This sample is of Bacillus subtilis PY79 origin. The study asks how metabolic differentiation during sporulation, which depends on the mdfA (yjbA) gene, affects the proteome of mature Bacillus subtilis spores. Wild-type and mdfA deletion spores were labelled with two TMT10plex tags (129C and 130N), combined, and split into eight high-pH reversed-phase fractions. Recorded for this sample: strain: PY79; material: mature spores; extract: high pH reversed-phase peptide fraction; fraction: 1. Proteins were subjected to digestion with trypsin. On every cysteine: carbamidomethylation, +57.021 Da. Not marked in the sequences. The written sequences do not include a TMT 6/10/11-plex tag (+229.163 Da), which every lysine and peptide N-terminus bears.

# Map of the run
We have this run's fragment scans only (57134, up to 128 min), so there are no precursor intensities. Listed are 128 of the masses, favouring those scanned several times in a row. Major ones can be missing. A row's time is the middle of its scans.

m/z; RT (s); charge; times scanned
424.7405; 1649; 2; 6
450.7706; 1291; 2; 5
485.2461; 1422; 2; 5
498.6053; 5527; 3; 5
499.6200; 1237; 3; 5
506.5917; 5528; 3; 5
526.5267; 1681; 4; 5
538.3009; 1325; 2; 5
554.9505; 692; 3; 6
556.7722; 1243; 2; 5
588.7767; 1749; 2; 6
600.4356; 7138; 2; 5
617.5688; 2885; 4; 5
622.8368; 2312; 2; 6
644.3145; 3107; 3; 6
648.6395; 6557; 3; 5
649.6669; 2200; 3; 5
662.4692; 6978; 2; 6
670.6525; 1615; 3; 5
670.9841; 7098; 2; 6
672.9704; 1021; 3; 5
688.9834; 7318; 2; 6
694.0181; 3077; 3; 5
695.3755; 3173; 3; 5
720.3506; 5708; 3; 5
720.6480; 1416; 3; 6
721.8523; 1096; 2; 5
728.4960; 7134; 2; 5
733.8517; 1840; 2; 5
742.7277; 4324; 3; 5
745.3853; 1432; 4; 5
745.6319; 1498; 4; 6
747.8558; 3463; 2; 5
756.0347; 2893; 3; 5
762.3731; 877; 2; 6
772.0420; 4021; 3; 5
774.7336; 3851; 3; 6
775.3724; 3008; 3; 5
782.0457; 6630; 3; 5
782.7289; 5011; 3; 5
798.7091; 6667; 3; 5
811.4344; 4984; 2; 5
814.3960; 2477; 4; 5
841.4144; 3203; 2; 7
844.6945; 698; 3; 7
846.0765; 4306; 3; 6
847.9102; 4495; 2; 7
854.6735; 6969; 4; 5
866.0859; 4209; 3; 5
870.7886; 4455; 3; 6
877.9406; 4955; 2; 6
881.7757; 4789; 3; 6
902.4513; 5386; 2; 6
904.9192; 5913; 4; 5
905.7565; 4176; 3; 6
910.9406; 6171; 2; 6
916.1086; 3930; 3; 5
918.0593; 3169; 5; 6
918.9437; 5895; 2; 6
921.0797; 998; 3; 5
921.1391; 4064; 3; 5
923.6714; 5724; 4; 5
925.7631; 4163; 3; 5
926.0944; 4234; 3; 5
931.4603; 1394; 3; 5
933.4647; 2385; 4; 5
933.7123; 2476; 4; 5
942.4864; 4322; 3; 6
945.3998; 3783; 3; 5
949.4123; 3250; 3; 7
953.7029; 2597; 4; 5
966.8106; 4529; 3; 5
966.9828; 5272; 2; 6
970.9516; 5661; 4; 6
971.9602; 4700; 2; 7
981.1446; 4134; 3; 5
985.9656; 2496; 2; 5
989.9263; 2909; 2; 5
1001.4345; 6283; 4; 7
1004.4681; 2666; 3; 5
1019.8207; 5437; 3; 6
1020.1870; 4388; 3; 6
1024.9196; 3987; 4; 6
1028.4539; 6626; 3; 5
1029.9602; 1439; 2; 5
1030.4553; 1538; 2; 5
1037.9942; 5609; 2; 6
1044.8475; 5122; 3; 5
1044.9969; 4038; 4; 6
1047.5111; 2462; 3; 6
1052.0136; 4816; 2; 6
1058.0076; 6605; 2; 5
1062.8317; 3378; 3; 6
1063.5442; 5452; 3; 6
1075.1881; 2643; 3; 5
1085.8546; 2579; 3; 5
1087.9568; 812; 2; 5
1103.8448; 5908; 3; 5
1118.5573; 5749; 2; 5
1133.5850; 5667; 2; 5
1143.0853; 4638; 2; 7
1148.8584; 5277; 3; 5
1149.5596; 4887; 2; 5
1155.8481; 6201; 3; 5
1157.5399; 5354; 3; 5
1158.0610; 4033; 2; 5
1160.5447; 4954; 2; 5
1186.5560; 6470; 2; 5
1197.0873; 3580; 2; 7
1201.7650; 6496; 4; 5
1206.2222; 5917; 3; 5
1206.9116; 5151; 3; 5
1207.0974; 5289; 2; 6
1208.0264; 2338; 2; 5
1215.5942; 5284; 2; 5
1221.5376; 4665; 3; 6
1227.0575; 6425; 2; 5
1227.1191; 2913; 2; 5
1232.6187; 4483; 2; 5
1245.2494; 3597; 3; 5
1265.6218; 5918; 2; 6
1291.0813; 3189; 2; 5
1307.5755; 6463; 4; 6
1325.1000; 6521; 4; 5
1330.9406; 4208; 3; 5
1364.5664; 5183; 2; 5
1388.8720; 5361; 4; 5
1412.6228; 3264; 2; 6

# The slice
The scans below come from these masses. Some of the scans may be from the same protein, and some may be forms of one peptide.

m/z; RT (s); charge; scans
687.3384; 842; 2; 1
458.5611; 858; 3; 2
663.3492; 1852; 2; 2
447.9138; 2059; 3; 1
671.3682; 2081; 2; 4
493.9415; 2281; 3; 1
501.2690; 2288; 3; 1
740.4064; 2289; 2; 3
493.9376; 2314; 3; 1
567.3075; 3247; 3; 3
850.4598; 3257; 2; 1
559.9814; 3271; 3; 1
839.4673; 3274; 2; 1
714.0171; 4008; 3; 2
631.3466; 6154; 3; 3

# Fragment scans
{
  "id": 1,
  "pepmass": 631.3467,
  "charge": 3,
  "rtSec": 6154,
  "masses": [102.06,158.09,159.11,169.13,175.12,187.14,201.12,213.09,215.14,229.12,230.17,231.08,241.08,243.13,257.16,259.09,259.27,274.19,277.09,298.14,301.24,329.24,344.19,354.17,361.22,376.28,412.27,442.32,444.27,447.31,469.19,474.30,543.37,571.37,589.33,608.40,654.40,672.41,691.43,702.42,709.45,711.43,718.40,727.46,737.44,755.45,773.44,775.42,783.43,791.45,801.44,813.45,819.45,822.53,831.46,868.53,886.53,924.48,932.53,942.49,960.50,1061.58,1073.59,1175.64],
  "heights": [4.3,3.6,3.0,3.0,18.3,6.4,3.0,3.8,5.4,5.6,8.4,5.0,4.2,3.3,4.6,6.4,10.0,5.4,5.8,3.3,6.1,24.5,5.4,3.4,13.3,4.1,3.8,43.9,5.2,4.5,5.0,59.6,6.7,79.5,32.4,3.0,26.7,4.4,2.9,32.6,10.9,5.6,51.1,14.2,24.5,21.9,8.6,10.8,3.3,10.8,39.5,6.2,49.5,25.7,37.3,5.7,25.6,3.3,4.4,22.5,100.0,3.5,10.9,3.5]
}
Candidates:
* VLEM[Oxidation]TIEELDLSVR [0.99]
Annotated peaks: E immonium 102.06, y1-NH3 158.09, y1 175.12, internal-TI-CO 187.14, internal-LS 201.12, internal-TI 215.14, internal-LD 229.12, intact tag 230.17, internal-EE-H2O 241.08, internal-LE 243.13, y2-NH3 257.16, internal-EE 259.09, y2 274.19, internal-EM[Oxidation] 277.09, a1 301.24, b1 329.24, y3-NH3 344.19, y3 361.22, b2 442.32, y4 474.30, a3 543.37, b3 571.37, y5 589.33, b4-CH4SO 654.40, y6 702.42, b4 718.40, b5-CH4SO 755.45, a5 791.45, b5-H2O 801.44, y7-H2O 813.45, b5 819.45, y7 831.46, b6-CH4SO 868.53, b6 932.53, y8-H2O 942.49, y8 960.50, b7 1061.58, y9 1073.59

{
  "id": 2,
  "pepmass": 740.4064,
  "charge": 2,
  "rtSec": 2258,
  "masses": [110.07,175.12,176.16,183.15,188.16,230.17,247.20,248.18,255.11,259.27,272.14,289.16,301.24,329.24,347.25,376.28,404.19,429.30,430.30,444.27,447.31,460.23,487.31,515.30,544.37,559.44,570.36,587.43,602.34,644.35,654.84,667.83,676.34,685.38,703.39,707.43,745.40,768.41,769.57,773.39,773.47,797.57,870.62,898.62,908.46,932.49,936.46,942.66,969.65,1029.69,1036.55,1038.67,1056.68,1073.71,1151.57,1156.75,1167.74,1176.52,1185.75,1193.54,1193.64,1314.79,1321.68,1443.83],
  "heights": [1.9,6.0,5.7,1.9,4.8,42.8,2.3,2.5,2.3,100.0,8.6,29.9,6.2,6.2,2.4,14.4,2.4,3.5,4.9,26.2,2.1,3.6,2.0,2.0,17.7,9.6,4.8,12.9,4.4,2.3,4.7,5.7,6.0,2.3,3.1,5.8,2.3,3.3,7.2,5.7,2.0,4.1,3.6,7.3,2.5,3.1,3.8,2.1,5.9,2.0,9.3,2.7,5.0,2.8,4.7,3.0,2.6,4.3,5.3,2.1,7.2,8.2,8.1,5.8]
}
Candidates:
* VDAEEYPAK [0.99]
Annotated peaks: intact tag 230.17, a1 301.24, b1 329.24, y1 376.28, y2-H2O 429.30, b2 444.27, y2 447.31, a3 487.31, b3 515.30, y3 544.37, b4 644.35, y4 707.43, a5 745.40, b5 773.39, a6 908.46, b6 936.46, y7 1036.55

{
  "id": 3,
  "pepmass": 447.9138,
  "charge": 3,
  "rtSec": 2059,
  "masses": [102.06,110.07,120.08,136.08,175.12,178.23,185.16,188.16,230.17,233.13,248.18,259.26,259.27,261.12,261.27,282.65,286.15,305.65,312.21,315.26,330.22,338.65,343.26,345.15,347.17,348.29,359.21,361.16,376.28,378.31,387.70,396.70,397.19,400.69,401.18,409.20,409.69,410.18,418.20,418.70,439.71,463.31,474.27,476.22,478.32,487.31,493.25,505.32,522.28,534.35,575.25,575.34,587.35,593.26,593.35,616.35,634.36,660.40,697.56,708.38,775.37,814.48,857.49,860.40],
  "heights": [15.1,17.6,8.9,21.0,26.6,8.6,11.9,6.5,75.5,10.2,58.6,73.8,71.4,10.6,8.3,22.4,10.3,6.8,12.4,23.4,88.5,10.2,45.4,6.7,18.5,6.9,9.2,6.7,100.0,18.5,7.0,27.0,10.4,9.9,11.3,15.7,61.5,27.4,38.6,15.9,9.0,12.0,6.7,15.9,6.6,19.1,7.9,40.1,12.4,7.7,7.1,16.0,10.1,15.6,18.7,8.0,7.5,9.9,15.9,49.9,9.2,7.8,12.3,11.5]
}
Candidates:
* IYSDEEK [0.95]
Annotated peaks: E immonium 102.06, Y immonium 136.08, intact tag 230.17, a1 315.26, b1 343.26, y1 376.28, a2 478.32, y2-H2O 487.31, y2 505.32, b3-H2O 575.34, b3 593.35, y3-H2O 616.35, y3 634.36, b4 708.38

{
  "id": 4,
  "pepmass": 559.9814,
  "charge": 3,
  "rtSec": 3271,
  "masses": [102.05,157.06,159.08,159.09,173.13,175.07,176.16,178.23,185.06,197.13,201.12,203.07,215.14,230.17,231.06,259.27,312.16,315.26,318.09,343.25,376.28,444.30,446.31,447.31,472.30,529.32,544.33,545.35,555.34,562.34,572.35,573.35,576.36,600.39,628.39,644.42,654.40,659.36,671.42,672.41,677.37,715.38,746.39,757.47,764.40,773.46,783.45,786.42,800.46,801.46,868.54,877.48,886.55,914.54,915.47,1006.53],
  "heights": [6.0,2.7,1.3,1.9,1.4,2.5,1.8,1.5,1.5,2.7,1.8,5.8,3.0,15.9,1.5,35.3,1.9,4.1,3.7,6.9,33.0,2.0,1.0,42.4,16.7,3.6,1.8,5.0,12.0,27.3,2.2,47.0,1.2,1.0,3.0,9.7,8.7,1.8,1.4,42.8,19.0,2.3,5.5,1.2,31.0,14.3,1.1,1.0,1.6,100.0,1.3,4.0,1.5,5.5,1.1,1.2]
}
Candidates:
* IETVEISDDAK [0.99]
Annotated peaks: E immonium 102.05, internal-TV-CO 173.13, internal-SD-CO 175.07, internal-SD-H2O 185.06, internal-TV 201.12, internal-SD 203.07, intact tag 230.17, internal-DD 231.06, a1 315.26, internal-SDD 318.09, b1 343.25, y1 376.28, a2 444.30, y2 447.31, b2 472.30, y3-H2O 544.33, a3 545.35, b3-H2O 555.34, y3 562.34, b3 573.35, a4 644.42, b4-H2O 654.40, y4-H2O 659.36, b4 672.41, y4 677.37, y5-H2O 746.39, y5 764.40, a5 773.46, b5-H2O 783.45, b5 801.46, y6 877.48, a6 886.55, b6 914.54, y7 1006.53

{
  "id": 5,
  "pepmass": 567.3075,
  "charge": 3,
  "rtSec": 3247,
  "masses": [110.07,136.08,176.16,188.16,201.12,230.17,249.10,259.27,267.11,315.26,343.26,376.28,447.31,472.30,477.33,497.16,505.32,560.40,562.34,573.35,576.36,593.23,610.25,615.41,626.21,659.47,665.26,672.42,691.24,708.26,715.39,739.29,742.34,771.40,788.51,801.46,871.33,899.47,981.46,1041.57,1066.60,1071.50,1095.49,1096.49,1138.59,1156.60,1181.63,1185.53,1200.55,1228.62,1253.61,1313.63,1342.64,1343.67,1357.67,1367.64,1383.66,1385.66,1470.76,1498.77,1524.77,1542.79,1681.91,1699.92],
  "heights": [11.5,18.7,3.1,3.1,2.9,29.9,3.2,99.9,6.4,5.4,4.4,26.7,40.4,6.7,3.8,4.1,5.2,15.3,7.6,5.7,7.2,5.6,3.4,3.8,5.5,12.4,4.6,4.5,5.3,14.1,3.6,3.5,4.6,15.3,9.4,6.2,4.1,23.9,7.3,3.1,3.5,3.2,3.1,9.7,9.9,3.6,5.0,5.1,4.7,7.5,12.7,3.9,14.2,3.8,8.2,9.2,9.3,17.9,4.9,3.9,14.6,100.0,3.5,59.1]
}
Relative to scan 4, this peptide measures about 21.98 Da heavier. Shared peaks include that scan's b1, b2, b3, b4, b5, y1, y2 and y3. Moved by the same mass: that scan's y6 to 899.47.
Candidates:
* IETVEISDDAK plus a sodium ion in place of a proton (+21.982 Da), site not determined [0.90]
Annotated peaks: intact tag 230.17, a1 315.26, b1 343.26, y1 376.28, y2 447.31, b2 472.30, y3 562.34, b3 573.35, b4 672.42, b5 801.46, y6 899.47, b8 1138.59, y9 1228.62, b9 1253.61, y10 1357.67, prec 1699.92

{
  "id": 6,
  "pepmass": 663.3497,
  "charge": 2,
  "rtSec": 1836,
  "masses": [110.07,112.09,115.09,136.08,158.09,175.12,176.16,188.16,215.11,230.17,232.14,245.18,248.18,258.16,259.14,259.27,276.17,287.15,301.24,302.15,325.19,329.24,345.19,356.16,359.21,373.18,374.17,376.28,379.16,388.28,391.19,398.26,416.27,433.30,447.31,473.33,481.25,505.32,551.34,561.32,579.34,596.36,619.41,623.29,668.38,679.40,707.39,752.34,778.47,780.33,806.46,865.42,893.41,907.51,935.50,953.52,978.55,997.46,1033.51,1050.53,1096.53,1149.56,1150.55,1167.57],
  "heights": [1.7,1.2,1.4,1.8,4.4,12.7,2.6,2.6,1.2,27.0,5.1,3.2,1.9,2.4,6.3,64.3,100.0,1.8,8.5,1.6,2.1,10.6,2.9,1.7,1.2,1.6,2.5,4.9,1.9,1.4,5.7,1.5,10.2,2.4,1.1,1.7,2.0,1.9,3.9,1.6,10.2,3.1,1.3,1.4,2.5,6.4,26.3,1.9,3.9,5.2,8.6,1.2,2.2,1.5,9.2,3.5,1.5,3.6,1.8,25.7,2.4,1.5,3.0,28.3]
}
Candidates:
* VSYQVEN[Deamidated]TR [0.99]
Annotated peaks: R-NH3 immonium 112.09, Y immonium 136.08, y1-NH3 158.09, y1 175.12, intact tag 230.17, y2-H2O 258.16, y2-NH3 259.14, y2 276.17, a1 301.24, b1 329.24, y3-H2O 373.18, y3-NH3 374.17, internal-SYQ 379.16, a2 388.28, y3 391.19, b2-H2O 398.26, b2 416.27, a3 551.34, b3-H2O 561.32, b3 579.34, a4 679.40, b4 707.39, a5 778.47, b5 806.46, a6 907.51, b6 935.50, y8 997.46, b7-NH3 1033.51, b7 1050.53

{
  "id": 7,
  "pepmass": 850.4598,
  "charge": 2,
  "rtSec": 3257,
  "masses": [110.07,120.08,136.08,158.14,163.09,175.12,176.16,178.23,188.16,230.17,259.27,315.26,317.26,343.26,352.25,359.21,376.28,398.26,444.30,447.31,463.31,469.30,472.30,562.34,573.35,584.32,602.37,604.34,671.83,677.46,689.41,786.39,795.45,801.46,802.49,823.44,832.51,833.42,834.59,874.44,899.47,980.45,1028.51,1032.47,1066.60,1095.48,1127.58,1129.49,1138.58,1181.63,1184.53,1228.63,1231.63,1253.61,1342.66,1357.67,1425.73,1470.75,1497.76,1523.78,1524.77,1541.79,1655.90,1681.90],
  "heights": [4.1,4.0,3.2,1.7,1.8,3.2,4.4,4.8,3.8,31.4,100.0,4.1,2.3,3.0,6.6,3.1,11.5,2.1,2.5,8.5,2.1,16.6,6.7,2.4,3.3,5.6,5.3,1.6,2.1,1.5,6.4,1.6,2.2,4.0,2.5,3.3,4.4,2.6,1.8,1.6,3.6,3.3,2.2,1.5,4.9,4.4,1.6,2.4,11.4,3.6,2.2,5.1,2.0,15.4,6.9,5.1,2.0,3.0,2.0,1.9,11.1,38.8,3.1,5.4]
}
The same neutral mass as scan 5, in a different charge state and at about the same time. The peaks in common include scan 5's b8, b9, y1, y2, y3, y6, y9 and y10.
Candidates:
* IETVEISDDAK, carrying a sodium ion in place of a proton (+21.982 Da) at an undetermined site [0.90]
Annotated peaks: intact tag 230.17, a1 315.26, b1 343.26, y1 376.28, a2 444.30, y2 447.31, b2 472.30, y3 562.34, b3 573.35, y5 786.39, b5 801.46, y6 899.47, y7 1028.51, y8 1127.58, b8 1138.58, y9 1228.63, b9 1253.61, y10 1357.67

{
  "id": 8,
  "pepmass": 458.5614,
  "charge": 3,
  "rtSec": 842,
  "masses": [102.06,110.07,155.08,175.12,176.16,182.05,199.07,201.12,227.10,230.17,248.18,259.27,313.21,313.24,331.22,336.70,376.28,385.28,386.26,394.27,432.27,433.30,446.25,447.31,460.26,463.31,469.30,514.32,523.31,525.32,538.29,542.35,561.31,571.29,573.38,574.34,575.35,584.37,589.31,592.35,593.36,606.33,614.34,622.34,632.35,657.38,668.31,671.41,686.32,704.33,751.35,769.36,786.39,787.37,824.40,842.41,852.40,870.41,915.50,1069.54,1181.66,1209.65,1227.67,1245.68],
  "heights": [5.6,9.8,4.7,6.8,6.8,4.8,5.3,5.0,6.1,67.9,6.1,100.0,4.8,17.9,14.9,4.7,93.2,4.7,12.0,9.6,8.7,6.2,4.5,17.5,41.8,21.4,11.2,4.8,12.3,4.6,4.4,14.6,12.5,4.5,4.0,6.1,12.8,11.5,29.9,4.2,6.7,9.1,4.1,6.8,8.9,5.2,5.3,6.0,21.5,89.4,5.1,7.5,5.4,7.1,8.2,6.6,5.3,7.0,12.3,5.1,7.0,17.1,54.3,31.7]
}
Candidates:
* TEEDM[Oxidation]M[Oxidation]K [0.99]
Annotated peaks: E immonium 102.06, intact tag 230.17, b1 331.22, y1 376.28, a2 432.27, b2 460.26, y2 523.31, a3 561.31, b3-H2O 571.29, b3 589.31, b4-H2O 686.32, b4 704.33, b5-CH4SO 787.37

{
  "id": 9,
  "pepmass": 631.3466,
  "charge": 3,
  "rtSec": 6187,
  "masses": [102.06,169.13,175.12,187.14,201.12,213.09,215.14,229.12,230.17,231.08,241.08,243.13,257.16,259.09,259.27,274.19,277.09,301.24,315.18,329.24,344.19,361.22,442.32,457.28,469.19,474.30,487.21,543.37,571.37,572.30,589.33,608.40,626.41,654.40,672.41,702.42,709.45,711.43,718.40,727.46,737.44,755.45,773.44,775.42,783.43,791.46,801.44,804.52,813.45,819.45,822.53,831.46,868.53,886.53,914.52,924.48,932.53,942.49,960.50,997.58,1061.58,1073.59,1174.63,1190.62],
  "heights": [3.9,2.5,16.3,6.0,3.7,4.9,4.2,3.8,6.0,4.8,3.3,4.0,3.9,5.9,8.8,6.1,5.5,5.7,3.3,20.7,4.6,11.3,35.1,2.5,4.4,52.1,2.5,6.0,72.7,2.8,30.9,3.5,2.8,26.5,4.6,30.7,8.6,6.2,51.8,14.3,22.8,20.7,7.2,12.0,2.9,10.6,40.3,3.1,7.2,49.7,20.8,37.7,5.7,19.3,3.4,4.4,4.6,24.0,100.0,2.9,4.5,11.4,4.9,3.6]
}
The same precursor as scan 1. Recurring here: scan 1's y2, y3, y4, y5, y6, y7, y8 and y9.
Candidates:
* VLEM[Oxidation]TIEELDLSVR [0.99]
Annotated peaks: E immonium 102.06, y1 175.12, internal-TI-CO 187.14, internal-LS 201.12, internal-TI 215.14, internal-LD 229.12, intact tag 230.17, internal-EE-H2O 241.08, internal-LE 243.13, y2-NH3 257.16, internal-EE 259.09, y2 274.19, internal-EM[Oxidation] 277.09, a1 301.24, b1 329.24, y3-NH3 344.19, y3 361.22, b2 442.32, y4-NH3 457.28, y4 474.30, internal-EELD 487.21, a3 543.37, b3 571.37, y5-NH3 572.30, y5 589.33, b4-CH4SO 654.40, y6 702.42, b4 718.40, b5-CH4SO 755.45, a5 791.46, b5-H2O 801.44, y7-H2O 813.45, b5 819.45, y7 831.46, b6-CH4SO 868.53, b6-H2O 914.52, b6 932.53, y8-H2O 942.49, y8 960.50, b7-CH4SO 997.58, b7 1061.58, y9 1073.59, y10 1174.63, b8 1190.62

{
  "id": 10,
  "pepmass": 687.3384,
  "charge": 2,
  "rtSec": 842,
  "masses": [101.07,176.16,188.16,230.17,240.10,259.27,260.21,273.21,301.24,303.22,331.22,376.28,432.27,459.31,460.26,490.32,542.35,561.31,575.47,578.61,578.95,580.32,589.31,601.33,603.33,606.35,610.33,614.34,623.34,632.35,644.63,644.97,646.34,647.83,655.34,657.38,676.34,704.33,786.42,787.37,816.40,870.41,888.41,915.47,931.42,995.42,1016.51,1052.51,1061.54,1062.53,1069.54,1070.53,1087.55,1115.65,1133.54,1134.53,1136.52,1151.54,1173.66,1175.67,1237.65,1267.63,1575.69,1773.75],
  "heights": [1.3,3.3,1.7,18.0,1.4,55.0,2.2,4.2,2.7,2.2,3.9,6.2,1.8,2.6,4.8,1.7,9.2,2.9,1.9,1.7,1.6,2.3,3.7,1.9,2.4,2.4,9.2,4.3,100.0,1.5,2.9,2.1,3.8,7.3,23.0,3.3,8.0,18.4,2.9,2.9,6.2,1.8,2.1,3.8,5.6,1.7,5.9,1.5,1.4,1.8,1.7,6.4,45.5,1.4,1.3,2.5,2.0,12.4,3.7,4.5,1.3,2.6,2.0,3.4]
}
The same neutral mass as scan 8, in a different charge state and at about the same time. Shared peaks include that scan's b1, b2, b3, b4 and y1.
Candidates:
* TEEDM[Oxidation]M[Oxidation]K [0.90]
Annotated peaks: intact tag 230.17, a1 303.22, b1 331.22, y1 376.28, a2 432.27, y2-CH4SO 459.31, b2 460.26, a3 561.31, b3 589.31, y3-CH4SO 606.35, prec-CH4SO++ 655.34, a4 676.34, b4 704.33, b5-CH4SO 787.37

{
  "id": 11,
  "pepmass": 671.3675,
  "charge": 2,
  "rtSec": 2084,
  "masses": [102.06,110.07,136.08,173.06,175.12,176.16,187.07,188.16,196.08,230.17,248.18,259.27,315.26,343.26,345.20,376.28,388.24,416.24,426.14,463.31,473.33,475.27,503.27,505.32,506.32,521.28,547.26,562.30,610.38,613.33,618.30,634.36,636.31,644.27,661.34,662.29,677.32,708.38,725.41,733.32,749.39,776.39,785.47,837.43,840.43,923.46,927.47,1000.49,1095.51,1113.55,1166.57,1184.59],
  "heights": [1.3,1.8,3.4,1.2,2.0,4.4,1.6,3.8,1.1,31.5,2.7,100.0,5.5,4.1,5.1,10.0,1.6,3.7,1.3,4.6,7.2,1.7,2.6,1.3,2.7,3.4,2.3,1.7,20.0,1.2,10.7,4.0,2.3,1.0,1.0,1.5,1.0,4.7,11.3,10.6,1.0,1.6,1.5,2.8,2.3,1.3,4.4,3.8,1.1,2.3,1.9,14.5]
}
The same neutral mass as scan 3, at another charge and at about the same time. The peaks in common include scan 3's b1, b4, y1, y2 and y3.
Candidates:
* IYSDEEK [0.90]
Annotated peaks: E immonium 102.06, Y immonium 136.08, intact tag 230.17, a1 315.26, b1 343.26, y1 376.28, y2 505.32, b2 506.32, y3 634.36, b4 708.38, y4 749.39, b5 837.43

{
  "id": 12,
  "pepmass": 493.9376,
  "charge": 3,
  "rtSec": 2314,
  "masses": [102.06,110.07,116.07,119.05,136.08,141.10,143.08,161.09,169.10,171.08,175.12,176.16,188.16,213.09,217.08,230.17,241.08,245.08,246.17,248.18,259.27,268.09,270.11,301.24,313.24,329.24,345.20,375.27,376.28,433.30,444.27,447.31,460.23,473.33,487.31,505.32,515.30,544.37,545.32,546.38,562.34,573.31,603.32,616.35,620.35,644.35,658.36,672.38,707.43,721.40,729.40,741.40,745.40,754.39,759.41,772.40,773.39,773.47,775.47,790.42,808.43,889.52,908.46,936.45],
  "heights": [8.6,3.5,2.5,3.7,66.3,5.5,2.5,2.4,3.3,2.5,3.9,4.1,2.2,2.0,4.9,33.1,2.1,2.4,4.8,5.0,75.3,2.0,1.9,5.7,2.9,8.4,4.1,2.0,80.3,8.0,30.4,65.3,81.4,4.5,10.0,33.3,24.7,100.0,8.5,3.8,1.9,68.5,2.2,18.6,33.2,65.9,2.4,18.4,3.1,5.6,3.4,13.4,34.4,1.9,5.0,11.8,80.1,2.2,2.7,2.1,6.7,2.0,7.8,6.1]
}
Same neutral mass as scan 2, at another charge. The peaks in common include scan 2's b3, b4, b5, b6, y1, y2, y3 and y4.
Candidates:
* VDAEEYPAK [0.90]
Annotated peaks: E immonium 102.06, Y immonium 136.08, internal-PA-CO 141.10, internal-PA 169.10, intact tag 230.17, a1 301.24, b1 329.24, y1 376.28, b2 444.27, y2 447.31, a3 487.31, b3 515.30, y3 544.37, a4 616.35, b4 644.35, y4 707.43, a5 745.40, b5 773.39, a6 908.46, b6 936.45

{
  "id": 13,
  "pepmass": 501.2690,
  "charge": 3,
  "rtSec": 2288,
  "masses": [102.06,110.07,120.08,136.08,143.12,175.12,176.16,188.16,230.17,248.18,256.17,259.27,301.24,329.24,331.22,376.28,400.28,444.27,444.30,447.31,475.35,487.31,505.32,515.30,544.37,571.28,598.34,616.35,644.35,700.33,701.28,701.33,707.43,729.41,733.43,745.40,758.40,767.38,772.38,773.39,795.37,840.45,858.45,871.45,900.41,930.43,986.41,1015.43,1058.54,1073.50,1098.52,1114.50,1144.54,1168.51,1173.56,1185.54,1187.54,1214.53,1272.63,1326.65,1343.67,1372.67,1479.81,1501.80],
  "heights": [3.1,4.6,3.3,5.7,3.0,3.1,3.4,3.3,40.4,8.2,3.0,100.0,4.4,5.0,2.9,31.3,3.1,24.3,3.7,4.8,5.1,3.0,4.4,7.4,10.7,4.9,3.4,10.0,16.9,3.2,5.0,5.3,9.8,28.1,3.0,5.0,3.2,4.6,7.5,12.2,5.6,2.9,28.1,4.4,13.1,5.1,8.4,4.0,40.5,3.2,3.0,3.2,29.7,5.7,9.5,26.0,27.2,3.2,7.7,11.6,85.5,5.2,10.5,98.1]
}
Against scan 2, this peptide measures about 21.99 Da heavier. Shared peaks include that scan's b1, b2, b3, b4, y1, y2, y3 and y4. Shifted by that mass: that scan's b5 to 795.37, y7 to 1058.54.
Candidates:
* VDAEEYPAK plus a sodium ion in place of a proton (+21.982 Da), site not determined [0.90]
Annotated peaks: E immonium 102.06, Y immonium 136.08, intact tag 230.17, a1 301.24, b1 329.24, y1 376.28, b2 444.27, y2 447.31, a3 487.31, b3 515.30, y3 544.37, a4 616.35, b4 644.35, y4 707.43, a5 767.38, b5 795.37, y5-H2O 840.45, y5 858.45, y7 1058.54, y8 1173.56, prec 1501.80

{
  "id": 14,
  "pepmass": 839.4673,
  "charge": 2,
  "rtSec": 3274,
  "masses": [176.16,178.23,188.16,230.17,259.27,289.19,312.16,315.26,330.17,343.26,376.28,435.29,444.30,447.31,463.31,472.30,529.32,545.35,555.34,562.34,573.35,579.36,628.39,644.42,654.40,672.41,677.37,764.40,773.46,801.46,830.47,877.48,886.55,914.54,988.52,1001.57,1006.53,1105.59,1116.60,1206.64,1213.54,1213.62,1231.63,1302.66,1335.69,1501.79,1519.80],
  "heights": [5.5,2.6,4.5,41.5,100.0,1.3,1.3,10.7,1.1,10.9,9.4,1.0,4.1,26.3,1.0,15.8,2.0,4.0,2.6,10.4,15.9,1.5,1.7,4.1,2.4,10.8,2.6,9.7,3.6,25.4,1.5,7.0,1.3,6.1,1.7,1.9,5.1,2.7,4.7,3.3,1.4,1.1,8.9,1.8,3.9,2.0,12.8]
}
The same neutral mass as scan 4, at another charge and at about the same time. Shared peaks include scan 4's b6, y1, y2, y3, y4, y5, y6 and y7.
Candidates:
* IETVEISDDAK [0.99]
Annotated peaks: intact tag 230.17, internal-ETV-H2O 312.16, a1 315.26, internal-ETV 330.17, b1 343.26, y1 376.28, a2 444.30, y2 447.31, b2 472.30, a3 545.35, b3-H2O 555.34, y3 562.34, b3 573.35, a4 644.42, b4-H2O 654.40, b4 672.41, y4 677.37, y5 764.40, a5 773.46, b5 801.46, prec-H2O++ 830.47, y6 877.48, a6 886.55, b6 914.54, y7-H2O 988.52, b7 1001.57, y7 1006.53, y8 1105.59, b8 1116.60, y9 1206.64, b9-H2O 1213.62, b9 1231.63, b10 1302.66, y10 1335.69

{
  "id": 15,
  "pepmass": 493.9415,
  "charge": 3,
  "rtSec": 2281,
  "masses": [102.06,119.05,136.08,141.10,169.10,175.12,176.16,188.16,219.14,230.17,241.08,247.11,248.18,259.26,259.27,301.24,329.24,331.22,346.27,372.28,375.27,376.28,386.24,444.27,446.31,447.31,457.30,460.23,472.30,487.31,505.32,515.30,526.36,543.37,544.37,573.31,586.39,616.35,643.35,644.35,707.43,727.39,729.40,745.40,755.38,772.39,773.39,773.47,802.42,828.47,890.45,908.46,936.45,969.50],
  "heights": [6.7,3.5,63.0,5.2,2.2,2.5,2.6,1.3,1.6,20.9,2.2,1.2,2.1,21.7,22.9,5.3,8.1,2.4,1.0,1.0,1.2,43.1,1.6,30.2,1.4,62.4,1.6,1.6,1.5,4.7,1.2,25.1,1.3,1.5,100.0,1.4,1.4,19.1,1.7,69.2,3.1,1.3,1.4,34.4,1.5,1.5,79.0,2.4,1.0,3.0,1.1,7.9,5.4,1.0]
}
Same neutral mass as scan 2, at another charge and at about the same time. Recurring here: that scan's b3, b4, b5, b6, y1, y2, y3 and y4.
Candidates:
* VDAEEYPAK [0.99]
Annotated peaks: E immonium 102.06, Y immonium 136.08, internal-PA-CO 141.10, internal-PA 169.10, intact tag 230.17, a1 301.24, b1 329.24, y1 376.28, b2 444.27, y2 447.31, a3 487.31, b3 515.30, y3-H2O 526.36, y3 544.37, a4 616.35, b4 644.35, y4 707.43, a5 745.40, b5-H2O 755.38, b5 773.39, a6 908.46, b6 936.45

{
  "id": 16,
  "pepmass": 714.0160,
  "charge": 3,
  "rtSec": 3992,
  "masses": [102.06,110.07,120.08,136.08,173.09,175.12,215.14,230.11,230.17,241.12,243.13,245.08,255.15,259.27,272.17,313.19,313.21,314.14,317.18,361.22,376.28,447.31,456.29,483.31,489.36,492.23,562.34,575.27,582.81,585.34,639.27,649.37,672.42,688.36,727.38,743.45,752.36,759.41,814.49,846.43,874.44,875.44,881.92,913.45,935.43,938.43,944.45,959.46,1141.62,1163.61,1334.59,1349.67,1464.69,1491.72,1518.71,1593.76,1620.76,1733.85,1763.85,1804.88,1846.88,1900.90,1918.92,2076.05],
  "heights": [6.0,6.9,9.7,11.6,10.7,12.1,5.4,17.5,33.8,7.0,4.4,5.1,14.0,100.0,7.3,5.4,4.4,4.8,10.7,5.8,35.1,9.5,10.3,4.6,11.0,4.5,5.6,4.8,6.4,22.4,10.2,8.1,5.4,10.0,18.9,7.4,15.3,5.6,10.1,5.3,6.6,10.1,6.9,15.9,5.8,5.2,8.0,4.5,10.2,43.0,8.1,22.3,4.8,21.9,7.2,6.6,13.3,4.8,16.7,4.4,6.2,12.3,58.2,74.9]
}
Candidates:
* M[Oxidation]AVEDADLNITDEIAPR with a sodium ion in place of a proton (+21.982 Da); the site is not settled [0.40]
Annotated peaks: E immonium 102.06, y1 175.12, intact tag 230.17, y2-NH3 255.15, y2 272.17, y4 456.29, b3-CH4SO 483.31, y5 585.34, b5-CH4SO 727.38, b7-CH4SO 935.43, y10 1141.62, y12 1349.67, y13 1464.69, b12-CH4SO 1491.72, b13-CH4SO 1620.76, b14-CH4SO 1733.85, y16 1763.85, b15-CH4SO 1804.88

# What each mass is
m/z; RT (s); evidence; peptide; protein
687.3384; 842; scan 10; TEEDM[Oxidation]M[Oxidation]K; rpoA
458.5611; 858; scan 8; TEEDM[Oxidation]M[Oxidation]K; rpoA
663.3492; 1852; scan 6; VSYQVEN[Deamidated]TR; rpoA
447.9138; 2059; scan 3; IYSDEEK; rpoA
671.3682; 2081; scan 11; IYSDEEK; rpoA
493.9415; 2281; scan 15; VDAEEYPAK; fabF
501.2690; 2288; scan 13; VDAEEYPAK plus a sodium ion in place of a proton (+21.982 Da), site not determined; fabF
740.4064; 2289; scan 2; VDAEEYPAK; fabF
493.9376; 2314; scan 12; VDAEEYPAK; fabF
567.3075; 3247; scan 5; IETVEISDDAK plus a sodium ion in place of a proton (+21.982 Da), site not determined; rpoA
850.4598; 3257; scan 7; IETVEISDDAK, carrying a sodium ion in place of a proton (+21.982 Da) at an undetermined site; rpoA
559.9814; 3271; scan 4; IETVEISDDAK; rpoA
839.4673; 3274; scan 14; IETVEISDDAK; rpoA
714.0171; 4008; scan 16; M[Oxidation]AVEDADLNITDEIAPR plus a sodium ion in place of a proton (+21.982 Da), site not determined (only a guess); fabF, if the peptide is right
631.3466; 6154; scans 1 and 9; VLEM[Oxidation]TIEELDLSVR; rpoA

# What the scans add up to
- Scans 1, 3, 4, 5, 6, 7, 8, 9, 10, 11 and 14: 5 peptides of DNA-directed RNA polymerase subunit alpha (rpoA, P20429). These scans cover residues 9-19, 89-95, 176-184, 248-261 and 281-287 of its 314 residues.